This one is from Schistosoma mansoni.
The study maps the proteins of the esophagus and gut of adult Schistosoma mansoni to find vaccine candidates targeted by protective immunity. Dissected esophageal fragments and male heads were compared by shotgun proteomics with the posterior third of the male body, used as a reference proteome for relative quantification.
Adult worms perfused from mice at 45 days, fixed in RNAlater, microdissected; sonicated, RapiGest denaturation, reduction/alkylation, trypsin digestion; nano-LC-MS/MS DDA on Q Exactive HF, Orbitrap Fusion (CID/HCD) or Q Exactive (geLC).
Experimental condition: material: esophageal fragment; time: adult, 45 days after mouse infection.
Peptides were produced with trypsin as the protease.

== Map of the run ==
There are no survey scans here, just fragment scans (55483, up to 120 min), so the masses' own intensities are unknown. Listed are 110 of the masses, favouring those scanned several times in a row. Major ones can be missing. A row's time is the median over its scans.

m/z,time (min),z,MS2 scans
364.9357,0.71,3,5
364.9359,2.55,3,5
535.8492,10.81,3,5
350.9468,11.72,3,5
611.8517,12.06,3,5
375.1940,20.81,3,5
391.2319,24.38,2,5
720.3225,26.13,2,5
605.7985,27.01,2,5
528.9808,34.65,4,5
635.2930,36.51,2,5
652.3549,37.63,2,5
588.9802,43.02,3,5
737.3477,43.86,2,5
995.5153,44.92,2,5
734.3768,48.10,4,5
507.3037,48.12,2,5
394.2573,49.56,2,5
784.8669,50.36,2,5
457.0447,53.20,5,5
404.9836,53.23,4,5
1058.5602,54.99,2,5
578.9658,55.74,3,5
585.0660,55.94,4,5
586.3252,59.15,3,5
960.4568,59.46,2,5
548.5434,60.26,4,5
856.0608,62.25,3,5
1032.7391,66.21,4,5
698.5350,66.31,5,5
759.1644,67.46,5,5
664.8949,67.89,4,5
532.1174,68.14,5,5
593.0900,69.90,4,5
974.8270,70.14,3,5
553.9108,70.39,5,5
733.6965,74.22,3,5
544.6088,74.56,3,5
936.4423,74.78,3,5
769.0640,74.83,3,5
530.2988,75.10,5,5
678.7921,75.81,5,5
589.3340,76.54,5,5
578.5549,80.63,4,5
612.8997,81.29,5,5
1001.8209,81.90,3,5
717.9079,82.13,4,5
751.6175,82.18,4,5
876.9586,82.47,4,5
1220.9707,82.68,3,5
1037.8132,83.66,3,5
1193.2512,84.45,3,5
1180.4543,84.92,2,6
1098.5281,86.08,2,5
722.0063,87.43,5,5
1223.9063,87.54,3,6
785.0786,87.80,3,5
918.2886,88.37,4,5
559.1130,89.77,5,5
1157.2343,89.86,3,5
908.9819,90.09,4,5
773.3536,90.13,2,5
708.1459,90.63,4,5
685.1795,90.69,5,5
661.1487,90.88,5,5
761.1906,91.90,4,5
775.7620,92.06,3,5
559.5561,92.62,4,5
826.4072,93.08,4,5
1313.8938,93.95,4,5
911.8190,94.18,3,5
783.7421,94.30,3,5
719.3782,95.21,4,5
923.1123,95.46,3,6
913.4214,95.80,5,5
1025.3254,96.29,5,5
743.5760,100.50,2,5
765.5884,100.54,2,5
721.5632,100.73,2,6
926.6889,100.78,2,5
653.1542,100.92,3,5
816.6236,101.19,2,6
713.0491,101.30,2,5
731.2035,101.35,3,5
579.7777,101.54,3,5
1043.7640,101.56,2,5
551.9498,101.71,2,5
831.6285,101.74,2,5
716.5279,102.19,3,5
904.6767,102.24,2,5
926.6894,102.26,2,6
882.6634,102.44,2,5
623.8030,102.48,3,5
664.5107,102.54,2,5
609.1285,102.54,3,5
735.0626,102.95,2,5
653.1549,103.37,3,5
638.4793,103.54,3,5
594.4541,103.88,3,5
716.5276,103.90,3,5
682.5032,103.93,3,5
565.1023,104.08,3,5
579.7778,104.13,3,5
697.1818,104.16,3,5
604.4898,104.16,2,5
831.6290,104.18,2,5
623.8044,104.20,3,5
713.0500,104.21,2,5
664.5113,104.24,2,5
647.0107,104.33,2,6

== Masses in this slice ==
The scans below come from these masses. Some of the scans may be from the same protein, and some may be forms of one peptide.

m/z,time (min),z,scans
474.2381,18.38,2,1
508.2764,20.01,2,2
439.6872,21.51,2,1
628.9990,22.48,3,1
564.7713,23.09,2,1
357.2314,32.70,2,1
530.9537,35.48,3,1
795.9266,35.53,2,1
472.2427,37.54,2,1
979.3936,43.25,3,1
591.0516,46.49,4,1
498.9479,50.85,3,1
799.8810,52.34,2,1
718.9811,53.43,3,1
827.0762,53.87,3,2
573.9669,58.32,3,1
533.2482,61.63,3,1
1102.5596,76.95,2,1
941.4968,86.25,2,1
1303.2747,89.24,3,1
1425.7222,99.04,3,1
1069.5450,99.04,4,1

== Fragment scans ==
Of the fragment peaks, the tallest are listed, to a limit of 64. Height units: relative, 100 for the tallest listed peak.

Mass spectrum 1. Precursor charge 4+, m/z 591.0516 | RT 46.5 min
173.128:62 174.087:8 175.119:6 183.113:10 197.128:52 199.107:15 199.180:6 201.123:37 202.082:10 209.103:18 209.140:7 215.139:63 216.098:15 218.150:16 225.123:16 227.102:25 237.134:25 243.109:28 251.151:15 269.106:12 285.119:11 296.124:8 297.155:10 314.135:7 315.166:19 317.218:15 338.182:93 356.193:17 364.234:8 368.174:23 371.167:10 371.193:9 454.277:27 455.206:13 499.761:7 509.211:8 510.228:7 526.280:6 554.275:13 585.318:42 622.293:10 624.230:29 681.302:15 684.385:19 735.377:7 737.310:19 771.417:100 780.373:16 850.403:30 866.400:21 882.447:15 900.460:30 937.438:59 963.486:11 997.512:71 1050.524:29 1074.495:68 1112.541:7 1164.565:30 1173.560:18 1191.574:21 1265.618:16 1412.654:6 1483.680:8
First choice: VTNSLILHANADDPESVMHVAK - secure
Assignments:
771.42 → y7
997.51 → y9
173.13 → a2
585.32 → y5
201.12 → b2
900.46 → y8
454.28 → y4
368.17 → VMH internal
684.39 → y6
315.17 → b3
218.15 → y2
882.45 → y8-H2O
681.30 → PESVMH internal
317.22 → y3
455.21 → SVMH internal
183.11 → b2-H2O
297.16 → b3-H2O
1483.68 → y14
296.12 → PES-H2O internal
364.23 → ILH internal
1112.54 → y10
314.14 → PES internal
1412.65 → y13

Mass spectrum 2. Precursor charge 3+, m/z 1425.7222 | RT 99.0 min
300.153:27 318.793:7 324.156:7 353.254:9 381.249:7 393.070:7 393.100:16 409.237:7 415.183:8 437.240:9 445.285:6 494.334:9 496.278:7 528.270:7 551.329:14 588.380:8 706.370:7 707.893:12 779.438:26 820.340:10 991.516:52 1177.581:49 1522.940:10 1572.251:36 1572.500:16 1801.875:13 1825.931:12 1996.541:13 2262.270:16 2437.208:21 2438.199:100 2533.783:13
First choice: IADLDPLGILSADLDDSIPPELSLSFYNLGEPDLDKTFR - uncertain
Assignments:
2438.20 → y21
991.52 → y8
1177.58 → y10
300.15 → b3
779.44 → y6
551.33 → y4
1801.88 → y15
1825.93 → y33^2
437.24 → IPPE internal
494.33 → PLGIL internal
415.18 → ADLD internal
528.27 → b5
324.16 → PPE internal
381.25 → PLGI internal

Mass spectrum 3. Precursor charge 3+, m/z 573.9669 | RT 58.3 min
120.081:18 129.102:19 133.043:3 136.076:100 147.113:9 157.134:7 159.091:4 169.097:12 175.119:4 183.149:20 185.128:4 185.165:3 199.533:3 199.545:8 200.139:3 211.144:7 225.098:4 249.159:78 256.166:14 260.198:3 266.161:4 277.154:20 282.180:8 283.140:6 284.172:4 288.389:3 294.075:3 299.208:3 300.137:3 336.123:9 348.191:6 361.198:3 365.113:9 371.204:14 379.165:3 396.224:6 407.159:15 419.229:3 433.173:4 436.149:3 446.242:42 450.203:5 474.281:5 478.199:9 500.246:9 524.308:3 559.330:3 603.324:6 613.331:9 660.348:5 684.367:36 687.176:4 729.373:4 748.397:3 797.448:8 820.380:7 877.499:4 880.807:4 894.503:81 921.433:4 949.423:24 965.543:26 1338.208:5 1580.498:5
First choice: RFGLEGC(+57.02)EVLIPAMK - secure
Assignments:
446.24 → y4
949.42 → b8
129.10 → y1-H2O
120.08 → immonium F
147.11 → y1
820.38 → b7
603.32 → b5
660.35 → b6
474.28 → b4
559.33 → y5
133.04 → immonium C(cam)
361.20 → b3

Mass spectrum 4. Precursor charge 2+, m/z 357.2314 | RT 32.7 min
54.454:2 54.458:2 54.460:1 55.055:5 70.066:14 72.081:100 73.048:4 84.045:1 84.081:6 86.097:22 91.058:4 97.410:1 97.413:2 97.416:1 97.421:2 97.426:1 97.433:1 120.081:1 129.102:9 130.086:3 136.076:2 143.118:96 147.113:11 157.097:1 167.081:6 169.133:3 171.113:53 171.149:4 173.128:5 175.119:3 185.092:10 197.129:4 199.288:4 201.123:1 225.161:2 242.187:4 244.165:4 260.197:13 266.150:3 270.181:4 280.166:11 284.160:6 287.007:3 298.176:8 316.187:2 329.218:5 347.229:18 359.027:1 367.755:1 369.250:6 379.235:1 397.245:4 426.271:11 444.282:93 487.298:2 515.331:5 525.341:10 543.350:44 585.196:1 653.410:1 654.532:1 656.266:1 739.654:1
First choice: AVVPSLK - secure
Assignments:
72.08 → immonium V
143.12 → a2
444.28 → y4
171.11 → b2
543.35 → y5
86.10 → immonium L/I
347.23 → y3
70.07 → immonium P
260.20 → y2
280.17 → PSL-H2O internal
426.27 → y4-H2O
147.11 → y1
185.09 → PS internal
525.34 → y5-H2O
129.10 → y1-H2O
298.18 → PSL internal
167.08 → PS-H2O internal
84.08 → immonium K-NH3
284.16 → VPS internal
329.22 → y3-H2O
173.13 → SL-CO internal
197.13 → VP internal
397.25 → VPSL internal
270.18 → b3
242.19 → a3
266.15 → VPS-H2O internal
130.09 → y1-NH3
169.13 → VP-CO internal
157.10 → PS-CO internal
201.12 → SL internal

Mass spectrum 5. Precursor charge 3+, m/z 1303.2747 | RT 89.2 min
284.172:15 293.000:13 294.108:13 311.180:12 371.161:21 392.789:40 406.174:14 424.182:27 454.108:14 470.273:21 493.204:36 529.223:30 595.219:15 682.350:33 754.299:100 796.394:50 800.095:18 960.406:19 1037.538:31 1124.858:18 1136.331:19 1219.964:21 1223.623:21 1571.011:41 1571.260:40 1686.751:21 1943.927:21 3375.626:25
First choice: QNPTSNEPFLNGTSSNYLEDIYEAWLQNPDSVHK - uncertain
Assignments:
754.30 → b7-NH3
796.39 → y7
682.35 → y6
1037.54 → y9
529.22 → PTSNE internal
424.18 → b4-NH3
1223.62 → y10
470.27 → y4
1943.93 → y16
284.17 → y2

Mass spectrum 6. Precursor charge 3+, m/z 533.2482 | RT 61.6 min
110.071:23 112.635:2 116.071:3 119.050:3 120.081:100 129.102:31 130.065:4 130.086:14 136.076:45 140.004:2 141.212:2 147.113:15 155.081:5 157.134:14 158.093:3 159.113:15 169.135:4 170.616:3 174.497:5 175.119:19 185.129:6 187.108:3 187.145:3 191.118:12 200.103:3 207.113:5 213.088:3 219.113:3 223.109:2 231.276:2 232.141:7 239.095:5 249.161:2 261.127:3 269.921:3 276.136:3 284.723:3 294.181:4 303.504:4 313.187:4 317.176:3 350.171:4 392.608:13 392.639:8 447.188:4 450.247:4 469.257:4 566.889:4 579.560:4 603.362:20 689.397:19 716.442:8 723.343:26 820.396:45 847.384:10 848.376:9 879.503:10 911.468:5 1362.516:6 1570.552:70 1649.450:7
First choice: SPFSDMLPGSEFQR - probable
Assignments:
120.08 → immonium F
820.40 → y7
723.34 → y6
175.12 → y1
447.19 → PFSD internal
450.25 → y3
158.09 → y1-NH3

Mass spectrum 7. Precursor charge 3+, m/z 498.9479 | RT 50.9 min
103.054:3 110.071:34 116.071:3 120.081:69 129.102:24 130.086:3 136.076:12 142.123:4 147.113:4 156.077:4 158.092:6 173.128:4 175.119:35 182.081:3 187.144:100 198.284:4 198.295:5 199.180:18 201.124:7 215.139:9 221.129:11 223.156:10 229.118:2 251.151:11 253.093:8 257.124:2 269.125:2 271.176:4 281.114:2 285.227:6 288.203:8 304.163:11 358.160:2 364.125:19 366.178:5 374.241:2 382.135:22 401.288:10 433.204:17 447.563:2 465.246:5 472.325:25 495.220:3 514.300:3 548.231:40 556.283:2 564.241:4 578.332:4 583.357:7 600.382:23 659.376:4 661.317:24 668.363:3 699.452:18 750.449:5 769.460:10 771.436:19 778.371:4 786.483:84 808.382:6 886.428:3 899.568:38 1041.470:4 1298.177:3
First choice: TIEDHLSVQAIIR - secure
Assignments:
187.14 → a2
786.48 → y7
899.57 → y8
175.12 → y1
110.07 → immonium H
472.33 → y4
600.38 → y5
382.14 → EDH internal
364.13 → EDH-H2O internal
699.45 → y6
769.46 → y7-NH3
401.29 → y3
215.14 → b2
288.20 → y2
253.09 → DH internal
583.36 → y5-NH3
201.12 → LS internal
158.09 → y1-NH3
366.18 → DHL internal
778.37 → b7-H2O
271.18 → y2-NH3
173.13 → LS-CO internal
495.22 → IEDH internal
358.16 → IED internal
Probably co-isolated: HLVDLEGADGLNLK, 3+, precursor 498.60. Ions: y1 147.11, b2 251.15, y3 374.24, b4 465.25, b5 578.33, y6 659.38

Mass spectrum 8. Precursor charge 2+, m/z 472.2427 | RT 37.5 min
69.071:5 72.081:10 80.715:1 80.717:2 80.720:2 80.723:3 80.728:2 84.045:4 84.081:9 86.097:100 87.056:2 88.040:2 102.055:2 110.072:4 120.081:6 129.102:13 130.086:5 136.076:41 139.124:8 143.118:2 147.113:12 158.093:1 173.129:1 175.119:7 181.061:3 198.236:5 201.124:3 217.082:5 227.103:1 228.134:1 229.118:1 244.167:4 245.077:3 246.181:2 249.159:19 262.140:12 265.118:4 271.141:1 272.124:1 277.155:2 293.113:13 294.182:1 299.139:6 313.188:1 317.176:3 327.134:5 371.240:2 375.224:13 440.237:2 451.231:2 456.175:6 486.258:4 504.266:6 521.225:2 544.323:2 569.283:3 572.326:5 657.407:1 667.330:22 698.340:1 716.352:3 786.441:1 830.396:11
First choice: IYYELDK - secure
Assignments:
86.10 → immonium L/I
136.08 → immonium Y
667.33 → y5
249.16 → a2
129.10 → y1-H2O
293.11 → YE internal
375.22 → y3
262.14 → y2
147.11 → y1
830.40 → y6
84.08 → immonium K-NH3
299.14 → YY-CO internal
504.27 → y4
456.18 → YYE internal
327.13 → YY internal
130.09 → y1-NH3
265.12 → YE-CO internal
84.05 → immonium E-H2O
486.26 → y4-H2O
201.12 → LD-CO internal
102.06 → immonium E
277.16 → b2
521.23 → YELD internal
88.04 → immonium D
229.12 → LD internal

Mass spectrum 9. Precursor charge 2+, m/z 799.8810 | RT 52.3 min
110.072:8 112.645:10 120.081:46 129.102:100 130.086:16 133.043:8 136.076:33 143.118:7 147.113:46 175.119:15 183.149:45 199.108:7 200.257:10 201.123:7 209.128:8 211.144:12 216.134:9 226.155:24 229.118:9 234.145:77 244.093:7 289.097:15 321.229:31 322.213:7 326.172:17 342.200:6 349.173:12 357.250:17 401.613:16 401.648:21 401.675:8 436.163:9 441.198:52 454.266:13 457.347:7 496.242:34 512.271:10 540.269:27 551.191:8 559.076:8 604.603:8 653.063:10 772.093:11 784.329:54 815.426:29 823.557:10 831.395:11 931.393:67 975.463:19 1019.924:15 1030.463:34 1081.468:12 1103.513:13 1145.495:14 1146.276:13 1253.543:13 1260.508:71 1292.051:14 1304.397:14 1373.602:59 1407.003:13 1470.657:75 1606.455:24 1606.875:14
First choice: KPLDDVFC(+57.02)QFDSK - secure
Assignments:
129.10 → y1-H2O
234.15 → y2
1470.66 → y12
1260.51 → y10
931.39 → y7
1373.60 → y11
784.33 → y6
441.20 → PLDD internal
120.08 → immonium F
147.11 → y1
183.15 → PL-CO internal
1030.46 → y8
496.24 → y4
321.23 → b3-H2O
815.43 → b7
540.27 → PLDDV internal
226.16 → b2
975.46 → b8
326.17 → b6-NH3^2
130.09 → y1-NH3
289.10 → C(+57.02)Q internal
1145.50 → y9
454.27 → b4
1103.51 → b9
211.14 → PL internal
349.17 → y3
216.13 → y2-H2O
436.16 → FC(+57.02)Q internal
229.12 → LD internal
133.04 → immonium C(cam)
551.19 → C(+57.02)QFD internal
209.13 → b2-NH3
201.12 → LD-CO internal
322.21 → b3-NH3

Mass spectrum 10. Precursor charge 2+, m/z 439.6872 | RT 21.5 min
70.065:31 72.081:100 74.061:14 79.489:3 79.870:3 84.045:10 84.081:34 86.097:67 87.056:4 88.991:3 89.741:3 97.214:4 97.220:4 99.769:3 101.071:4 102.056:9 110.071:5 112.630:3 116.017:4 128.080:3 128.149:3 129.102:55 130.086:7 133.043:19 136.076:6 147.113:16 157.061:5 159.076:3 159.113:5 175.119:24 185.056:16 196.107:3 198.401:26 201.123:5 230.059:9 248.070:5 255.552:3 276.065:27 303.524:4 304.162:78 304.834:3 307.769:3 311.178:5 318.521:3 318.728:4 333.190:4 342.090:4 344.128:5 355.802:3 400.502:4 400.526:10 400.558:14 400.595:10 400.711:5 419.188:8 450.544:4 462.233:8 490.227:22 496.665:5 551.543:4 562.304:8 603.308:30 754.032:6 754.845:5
First choice: C(+57.02)DLADER - secure
Assignments:
304.16 → y2
86.10 → immonium L/I
603.31 → y5
276.07 → b2
175.12 → y1
490.23 → y4
133.04 → a1
84.05 → immonium E-H2O
102.06 → immonium E
419.19 → y3
248.07 → a2

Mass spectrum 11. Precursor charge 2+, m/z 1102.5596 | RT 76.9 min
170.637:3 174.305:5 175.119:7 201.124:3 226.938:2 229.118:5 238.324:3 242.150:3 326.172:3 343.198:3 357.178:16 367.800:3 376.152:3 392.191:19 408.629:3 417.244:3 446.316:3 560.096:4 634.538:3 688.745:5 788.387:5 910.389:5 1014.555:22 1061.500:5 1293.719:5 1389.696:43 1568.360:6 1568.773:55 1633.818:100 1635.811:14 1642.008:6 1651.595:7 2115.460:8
First choice: VEQLTPFPYDLIQQDLER - probable
Assignments:
1633.82 → y13
1389.70 → y11
1014.56 → y8
357.18 → b3
175.12 → y1
788.39 → y6
229.12 → b2
242.15 → QL internal
343.20 → QLT internal
417.24 → y3
376.15 → PYD internal
201.12 → a2

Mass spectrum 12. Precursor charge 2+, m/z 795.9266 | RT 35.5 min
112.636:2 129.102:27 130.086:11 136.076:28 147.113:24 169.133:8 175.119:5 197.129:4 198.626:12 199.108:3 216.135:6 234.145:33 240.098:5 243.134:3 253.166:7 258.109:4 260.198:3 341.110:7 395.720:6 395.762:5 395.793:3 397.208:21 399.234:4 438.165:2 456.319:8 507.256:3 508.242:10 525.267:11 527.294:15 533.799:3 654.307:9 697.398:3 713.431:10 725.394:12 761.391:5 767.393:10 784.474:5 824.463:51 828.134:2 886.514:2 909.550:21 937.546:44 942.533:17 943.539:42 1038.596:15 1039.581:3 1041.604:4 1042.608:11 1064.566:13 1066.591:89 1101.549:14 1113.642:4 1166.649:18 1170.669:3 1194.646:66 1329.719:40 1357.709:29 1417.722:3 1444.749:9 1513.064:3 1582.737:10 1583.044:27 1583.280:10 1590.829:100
First choice: IREQPTVLEQYSK - secure
Assignments:
1066.59 → b9
1194.65 → b10
824.46 → b7
937.55 → b8
1329.72 → a11
234.15 → y2
1357.71 → b11
136.08 → immonium Y
129.10 → y1-H2O
147.11 → y1
909.55 → a8
397.21 → y3
1166.65 → a10
527.29 → b4
1038.60 → a9
1064.57 → y9
725.39 → b6
525.27 → y4
130.09 → y1-NH3
767.39 → y6
508.24 → y4-NH3
654.31 → y5
1444.75 → b12
253.17 → b2-NH3
216.14 → y2-H2O
240.10 → EQ-H2O internal
399.23 → b3
258.11 → EQ internal
533.80 → b9^2
697.40 → a6
199.11 → PT internal
507.26 → y4-H2O
243.13 → LE internal

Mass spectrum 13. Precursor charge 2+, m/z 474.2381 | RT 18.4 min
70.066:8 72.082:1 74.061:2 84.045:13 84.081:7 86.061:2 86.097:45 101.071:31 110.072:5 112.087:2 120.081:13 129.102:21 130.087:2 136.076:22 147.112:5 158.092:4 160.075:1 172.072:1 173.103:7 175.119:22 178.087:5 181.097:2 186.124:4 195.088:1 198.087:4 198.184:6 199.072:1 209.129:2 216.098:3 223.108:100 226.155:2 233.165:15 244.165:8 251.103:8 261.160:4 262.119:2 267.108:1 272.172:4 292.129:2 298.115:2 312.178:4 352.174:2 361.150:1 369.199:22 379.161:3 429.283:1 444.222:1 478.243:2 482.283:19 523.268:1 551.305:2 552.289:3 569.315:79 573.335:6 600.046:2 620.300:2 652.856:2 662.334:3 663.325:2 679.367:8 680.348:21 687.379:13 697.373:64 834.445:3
First choice: SYQSLGHR - secure
Assignments:
223.11 → a2
569.32 → y5
697.37 → y6
86.10 → immonium L/I
101.07 → immonium Q
136.08 → immonium Y
175.12 → y1
369.20 → y3
680.35 → y6-NH3
482.28 → y4
84.05 → immonium Q-NH3
679.37 → y6-H2O
251.10 → b2
110.07 → immonium H
312.18 → y2
198.09 → QS-H2O internal
158.09 → y1-NH3
552.29 → y5-NH3
379.16 → b3
216.10 → QS internal
112.09 → immonium R-NH3
352.17 → y3-NH3
292.13 → YQ internal
551.31 → y5-H2O
361.15 → b3-H2O
195.09 → GH internal

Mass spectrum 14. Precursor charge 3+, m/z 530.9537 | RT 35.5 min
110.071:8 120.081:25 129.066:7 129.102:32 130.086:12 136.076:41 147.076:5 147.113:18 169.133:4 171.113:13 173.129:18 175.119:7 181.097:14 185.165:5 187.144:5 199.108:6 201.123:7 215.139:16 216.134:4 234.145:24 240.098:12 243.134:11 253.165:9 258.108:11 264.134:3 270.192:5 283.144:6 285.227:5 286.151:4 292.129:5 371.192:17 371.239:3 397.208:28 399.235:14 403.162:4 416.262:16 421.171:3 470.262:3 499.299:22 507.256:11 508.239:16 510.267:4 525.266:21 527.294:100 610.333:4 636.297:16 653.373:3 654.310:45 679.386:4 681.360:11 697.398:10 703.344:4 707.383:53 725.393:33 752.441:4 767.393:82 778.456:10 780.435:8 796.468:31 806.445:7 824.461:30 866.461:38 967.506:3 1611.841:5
Same neutral mass as scan 12, in a different charge state and at about the same time. Shared peaks include that scan's b6, b7, y1, y2, y3, y4, y5 and y6.
First choice: IREQPTVLEQYSK - secure
Assignments:
527.29 → b4
767.39 → y6
707.38 → b6-H2O
654.31 → y5
136.08 → immonium Y
866.46 → y7
725.39 → b6
129.10 → y1-H2O
796.47 → a7
824.46 → b7
397.21 → y3
234.15 → y2
499.30 → a4
525.27 → y4
173.13 → TV-CO internal
147.11 → y1
371.19 → LEQ internal
508.24 → y4-NH3
215.14 → LE-CO internal
636.30 → y5-H2O
399.24 → b3
240.10 → EQ-H2O internal
130.09 → y1-NH3
243.13 → LE internal
258.11 → EQ internal
507.26 → y4-H2O
697.40 → a6
253.17 → b2-NH3
201.12 → TV internal
806.45 → b7-H2O
199.11 → y3^2
270.19 → b2
292.13 → QY internal
286.15 → RE internal
216.13 → y2-H2O
403.16 → EQY-H2O internal
510.27 → b4-NH3
264.13 → QY-CO internal
967.51 → y8
421.17 → EQY internal
371.24 → a3
470.26 → VLEQ internal

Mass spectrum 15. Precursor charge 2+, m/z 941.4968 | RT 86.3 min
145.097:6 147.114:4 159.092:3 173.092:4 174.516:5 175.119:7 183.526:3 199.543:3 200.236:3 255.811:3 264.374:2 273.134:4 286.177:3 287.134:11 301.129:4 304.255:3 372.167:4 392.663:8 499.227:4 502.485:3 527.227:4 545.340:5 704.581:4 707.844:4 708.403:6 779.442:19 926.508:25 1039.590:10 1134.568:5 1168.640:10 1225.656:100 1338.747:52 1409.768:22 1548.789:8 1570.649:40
First choice: TANWALGELFAYGSLLR - secure
Assignments:
1225.66 → y11
1338.75 → y12
926.51 → y8
1409.77 → y13
779.44 → y7
287.13 → b3
1039.59 → y9
1168.64 → y10
175.12 → y1
145.10 → a2
708.40 → y6
545.34 → y5
372.17 → ANW internal
173.09 → b2
301.13 → NW internal
273.13 → NW-CO internal
527.23 → b5-NH3
159.09 → immonium W

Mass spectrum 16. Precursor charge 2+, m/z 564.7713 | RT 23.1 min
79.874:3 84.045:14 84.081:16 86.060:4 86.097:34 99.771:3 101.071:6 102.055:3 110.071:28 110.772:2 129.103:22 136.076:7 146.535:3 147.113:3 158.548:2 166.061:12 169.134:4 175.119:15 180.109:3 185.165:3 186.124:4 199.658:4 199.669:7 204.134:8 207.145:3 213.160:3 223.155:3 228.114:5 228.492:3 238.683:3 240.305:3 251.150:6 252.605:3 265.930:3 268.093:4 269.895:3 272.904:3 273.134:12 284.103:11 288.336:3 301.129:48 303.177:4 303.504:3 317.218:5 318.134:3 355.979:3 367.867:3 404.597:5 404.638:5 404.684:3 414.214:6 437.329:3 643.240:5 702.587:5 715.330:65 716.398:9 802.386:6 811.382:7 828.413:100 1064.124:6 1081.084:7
First choice: YHLGMSHQR - probable
Assignments:
828.41 → y7
715.33 → y6
301.13 → b2
86.10 → immonium L/I
110.07 → immonium H
175.12 → y1
84.05 → immonium Q-NH3
273.13 → a2
811.38 → y7-NH3
136.08 → immonium Y
251.15 → HL internal
414.21 → b3
101.07 → immonium Q
303.18 → y2
404.68 → b7-H2O^2
223.16 → HL-CO internal

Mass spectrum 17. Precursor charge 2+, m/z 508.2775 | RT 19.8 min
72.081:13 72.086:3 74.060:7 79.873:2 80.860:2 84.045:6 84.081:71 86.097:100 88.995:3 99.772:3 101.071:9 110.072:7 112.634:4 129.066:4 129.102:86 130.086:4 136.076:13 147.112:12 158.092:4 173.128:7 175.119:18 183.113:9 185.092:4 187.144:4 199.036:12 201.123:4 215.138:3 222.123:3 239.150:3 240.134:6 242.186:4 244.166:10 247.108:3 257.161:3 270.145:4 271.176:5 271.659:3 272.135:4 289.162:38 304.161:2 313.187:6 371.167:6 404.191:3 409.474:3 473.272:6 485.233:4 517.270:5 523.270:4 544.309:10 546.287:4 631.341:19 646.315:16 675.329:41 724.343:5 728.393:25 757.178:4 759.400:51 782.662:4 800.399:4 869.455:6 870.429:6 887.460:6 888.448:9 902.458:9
First choice: KQIEIDNR - probable
Assignments:
86.10 → immonium L/I
84.08 → immonium K-NH3
759.40 → y6
289.16 → y2
175.12 → y1
646.32 → y5
101.07 → immonium Q
869.46 → y7-H2O
870.43 → y7-NH3
240.13 → b2-NH3
84.05 → immonium E-H2O
887.46 → y7
517.27 → y4
272.14 → y2-NH3
158.09 → y1-NH3
239.15 → b2-H2O
404.19 → y3
257.16 → b2
Probably co-isolated: ISSPSATQPK, 2+, precursor 508.28. Ions: y1 147.11, b2 201.12, y2 244.17, y4 473.27, y5 544.31, y6 631.34, y7 728.39, y9 902.46

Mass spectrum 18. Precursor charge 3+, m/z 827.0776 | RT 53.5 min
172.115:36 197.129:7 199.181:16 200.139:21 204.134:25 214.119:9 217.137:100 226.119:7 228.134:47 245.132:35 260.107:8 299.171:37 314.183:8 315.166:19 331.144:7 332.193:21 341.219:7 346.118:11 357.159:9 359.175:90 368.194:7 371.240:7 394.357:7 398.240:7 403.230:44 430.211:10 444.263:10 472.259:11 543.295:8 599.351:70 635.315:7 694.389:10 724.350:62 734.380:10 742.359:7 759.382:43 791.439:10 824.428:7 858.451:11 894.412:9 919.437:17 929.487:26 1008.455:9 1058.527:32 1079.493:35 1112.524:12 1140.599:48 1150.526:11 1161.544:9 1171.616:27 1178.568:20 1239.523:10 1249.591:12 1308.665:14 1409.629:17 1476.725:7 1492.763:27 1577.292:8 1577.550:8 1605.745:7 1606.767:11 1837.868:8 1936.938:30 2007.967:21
First choice: MINLAVC(+57.02)ANPSHLEAVC(+57.02)PVAQGK - secure
Assignments:
217.14 → a2
359.18 → b3
599.35 → y6
228.13 → IN internal
403.23 → y4
759.38 → y7
299.17 → NLA internal
245.13 → b2
1058.53 → y10
1936.94 → y18
1171.62 → y11
1492.76 → y14
929.49 → y9
204.13 → y2
332.19 → y3
200.14 → IN-CO internal
2007.97 → y19
315.17 → y3-NH3
919.44 → y17^2
1308.67 → y12
346.12 → C(+57.02)AN internal
858.45 → y8
472.26 → b4
444.26 → a4
357.16 → VC(+57.02)P internal
1837.87 → y17
543.30 → b5
314.18 → y3-H2O
260.11 → VC(+57.02) internal
742.36 → y7-NH3
197.13 → PV internal
635.32 → PSHLEA internal
331.14 → AVC(+57.02) internal
341.22 → INL internal
398.24 → NLAV internal

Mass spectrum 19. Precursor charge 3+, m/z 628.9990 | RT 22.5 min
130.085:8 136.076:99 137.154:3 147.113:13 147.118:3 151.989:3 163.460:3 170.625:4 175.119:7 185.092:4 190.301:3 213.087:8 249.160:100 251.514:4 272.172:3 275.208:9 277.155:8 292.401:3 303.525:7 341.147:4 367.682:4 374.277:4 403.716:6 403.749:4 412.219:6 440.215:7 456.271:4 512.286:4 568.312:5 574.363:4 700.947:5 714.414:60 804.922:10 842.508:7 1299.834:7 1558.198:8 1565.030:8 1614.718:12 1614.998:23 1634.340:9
First choice: YIPDNGPASQKPENVKK - probable
Assignments:
249.16 → a2
136.08 → immonium Y
714.41 → y6
147.11 → y1
804.92 → y15^2
275.21 → y2
130.09 → y1-NH3
213.09 → PD internal
277.16 → b2
440.22 → IPDN internal
842.51 → y7
568.31 → PENVK internal
185.09 → PD-CO internal
512.29 → PASQK internal
341.15 → PEN internal
374.28 → y3

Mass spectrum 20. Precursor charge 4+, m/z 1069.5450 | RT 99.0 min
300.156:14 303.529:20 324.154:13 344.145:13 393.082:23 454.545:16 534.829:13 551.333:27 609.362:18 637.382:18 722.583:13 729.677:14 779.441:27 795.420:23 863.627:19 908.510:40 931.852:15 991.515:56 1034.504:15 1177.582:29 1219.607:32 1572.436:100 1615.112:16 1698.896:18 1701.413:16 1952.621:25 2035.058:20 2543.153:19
First choice: IADLDPLGILSADLDDSIPPELSLSFYNLGEPDLDKTFR - uncertain
Assignments:
991.52 → y8
908.51 → b9
1219.61 → y21^2
1177.58 → y10
551.33 → y4
779.44 → y6
795.42 → b8
300.16 → b3
324.15 → PPE internal
344.15 → DLD internal

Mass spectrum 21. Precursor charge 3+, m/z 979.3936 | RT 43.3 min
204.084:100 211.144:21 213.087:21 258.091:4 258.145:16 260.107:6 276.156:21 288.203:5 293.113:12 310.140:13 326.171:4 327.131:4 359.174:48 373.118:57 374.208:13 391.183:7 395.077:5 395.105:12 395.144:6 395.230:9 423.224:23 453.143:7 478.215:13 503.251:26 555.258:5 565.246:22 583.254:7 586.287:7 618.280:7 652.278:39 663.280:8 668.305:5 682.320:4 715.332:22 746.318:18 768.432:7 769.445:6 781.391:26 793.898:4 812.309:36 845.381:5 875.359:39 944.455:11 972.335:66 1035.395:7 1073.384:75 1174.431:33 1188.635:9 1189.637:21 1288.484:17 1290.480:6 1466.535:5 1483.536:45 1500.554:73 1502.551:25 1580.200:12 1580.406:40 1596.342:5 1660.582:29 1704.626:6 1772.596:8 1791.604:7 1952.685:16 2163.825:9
First choice: unidentified

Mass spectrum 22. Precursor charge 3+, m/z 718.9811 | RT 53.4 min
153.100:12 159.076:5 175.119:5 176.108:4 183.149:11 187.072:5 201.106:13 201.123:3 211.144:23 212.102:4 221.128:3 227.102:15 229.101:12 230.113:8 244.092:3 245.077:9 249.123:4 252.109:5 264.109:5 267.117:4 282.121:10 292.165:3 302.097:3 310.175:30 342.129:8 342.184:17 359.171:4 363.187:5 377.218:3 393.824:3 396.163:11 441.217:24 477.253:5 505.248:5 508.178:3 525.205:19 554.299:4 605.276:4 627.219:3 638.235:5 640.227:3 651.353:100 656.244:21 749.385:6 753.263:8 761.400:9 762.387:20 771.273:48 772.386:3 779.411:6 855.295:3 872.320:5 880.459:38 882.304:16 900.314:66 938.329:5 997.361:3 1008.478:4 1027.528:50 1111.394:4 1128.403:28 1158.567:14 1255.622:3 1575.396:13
First choice: SGHNEMDEPMFTQPLMYK - secure
Assignments:
651.35 → y5
900.31 → b8
1027.53 → y8
771.27 → b7
880.46 → y7
310.18 → y2
1128.40 → b10
441.22 → y3
211.14 → PL internal
656.24 → b6
762.39 → y6-NH3
525.21 → b5
342.18 → PLM internal
882.30 → b8-H2O
227.10 → EP internal
1158.57 → y9
201.11 → PM-CO internal
229.10 → PM internal
396.16 → b4
183.15 → PL-CO internal
282.12 → b3
245.08 → DE internal
342.13 → DEP internal
230.11 → TQ internal
753.26 → b7-H2O
779.41 → y6
252.11 → HN internal
264.11 → b3-H2O
872.32 → a8
505.25 → PLMY internal
638.24 → b11^2
249.12 → FT internal
554.30 → y4
605.28 → PMFTQ internal
212.10 → TQ-H2O internal
1255.62 → y10
221.13 → FT-CO internal
244.09 → NE internal
997.36 → b9
292.17 → y2-H2O
508.18 → b5-NH3
Probably co-isolated: DADEMQSWISEK, 2+, precursor 719.81. Ions: b2 187.07, b3 302.10, y3 363.19, y6 749.39, y8 1008.48

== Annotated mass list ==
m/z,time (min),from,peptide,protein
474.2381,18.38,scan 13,SYQSLGHR,2-oxoglutarate dehydrogenase complex component E1 (A0A3Q0KF78)
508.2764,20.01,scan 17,KQIEIDNR,small monomeric GTPase (G4VE67)
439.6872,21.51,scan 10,C(+57.02)DLADER,small monomeric GTPase (G4VE67)
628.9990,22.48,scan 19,YIPDNGPASQKPENVKK,2-oxoglutarate dehydrogenase complex component E1 (A0A3Q0KF78)
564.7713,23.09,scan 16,YHLGMSHQR,2-oxoglutarate dehydrogenase complex component E1 (A0A3Q0KF78)
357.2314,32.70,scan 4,AVVPSLK,2-oxoglutarate dehydrogenase complex component E1 (A0A3Q0KF78)
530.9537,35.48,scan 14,IREQPTVLEQYSK,2-oxoglutarate dehydrogenase complex component E1 (A0A3Q0KF78)
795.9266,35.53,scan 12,IREQPTVLEQYSK,2-oxoglutarate dehydrogenase complex component E1 (A0A3Q0KF78)
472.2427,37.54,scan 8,IYYELDK,2-oxoglutarate dehydrogenase complex component E1 (A0A3Q0KF78)
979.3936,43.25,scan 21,unknown,-
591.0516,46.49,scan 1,VTNSLILHANADDPESVMHVAK,2-oxoglutarate dehydrogenase complex component E1 (A0A3Q0KF78)
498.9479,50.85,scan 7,TIEDHLSVQAIIR,2-oxoglutarate dehydrogenase complex component E1 (A0A3Q0KF78)
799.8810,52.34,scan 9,KPLDDVFC(+57.02)QFDSK,2-oxoglutarate dehydrogenase complex component E1 (A0A3Q0KF78)
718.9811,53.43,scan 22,SGHNEMDEPMFTQPLMYK,2-oxoglutarate dehydrogenase complex component E1 (A0A3Q0KF78)
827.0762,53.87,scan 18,MINLAVC(+57.02)ANPSHLEAVC(+57.02)PVAQGK,2-oxoglutarate dehydrogenase complex component E1 (A0A3Q0KF78)
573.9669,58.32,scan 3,RFGLEGC(+57.02)EVLIPAMK,2-oxoglutarate dehydrogenase complex component E1 (A0A3Q0KF78)
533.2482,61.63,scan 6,SPFSDMLPGSEFQR,2-oxoglutarate dehydrogenase complex component E1 (A0A3Q0KF78)
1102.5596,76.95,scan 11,VEQLTPFPYDLIQQDLER,2-oxoglutarate dehydrogenase complex component E1 (A0A3Q0KF78)
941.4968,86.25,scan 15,TANWALGELFAYGSLLR,2-oxoglutarate dehydrogenase complex component E1 (A0A3Q0KF78)
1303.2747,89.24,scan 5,QNPTSNEPFLNGTSSNYLEDIYEAWLQNPDSVHK (uncertain),"2-oxoglutarate dehydrogenase complex component E1 (A0A3Q0KF78), if the peptide is right"
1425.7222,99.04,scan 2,IADLDPLGILSADLDDSIPPELSLSFYNLGEPDLDKTFR (uncertain),"2-oxoglutarate dehydrogenase complex component E1 (A0A3Q0KF78), if the peptide is right"
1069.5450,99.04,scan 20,IADLDPLGILSADLDDSIPPELSLSFYNLGEPDLDKTFR (uncertain),"2-oxoglutarate dehydrogenase complex component E1 (A0A3Q0KF78), if the peptide is right"

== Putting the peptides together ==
- Scans 1, 3, 4, 6, 7, 8, 9, 11, 12, 13, 14, 15, 16, 18, 19 and 22: 15 peptides of 2-oxoglutarate dehydrogenase complex component E1 (A0A3Q0KF78). These scans cover residues 104-131, 260-274, 307-319, 332-340, 348-370, 450-471, 494-511, 513-525, 629-645, 848-878, 886-892 and 908-925 of its 1001 residues. Scans 2, 5 and 20 may belong here too.
- Scans 10 and 17: 2 peptides of small monomeric GTPase (G4VE67). These scans cover residues 42-49 and 118-124 of its 183 residues.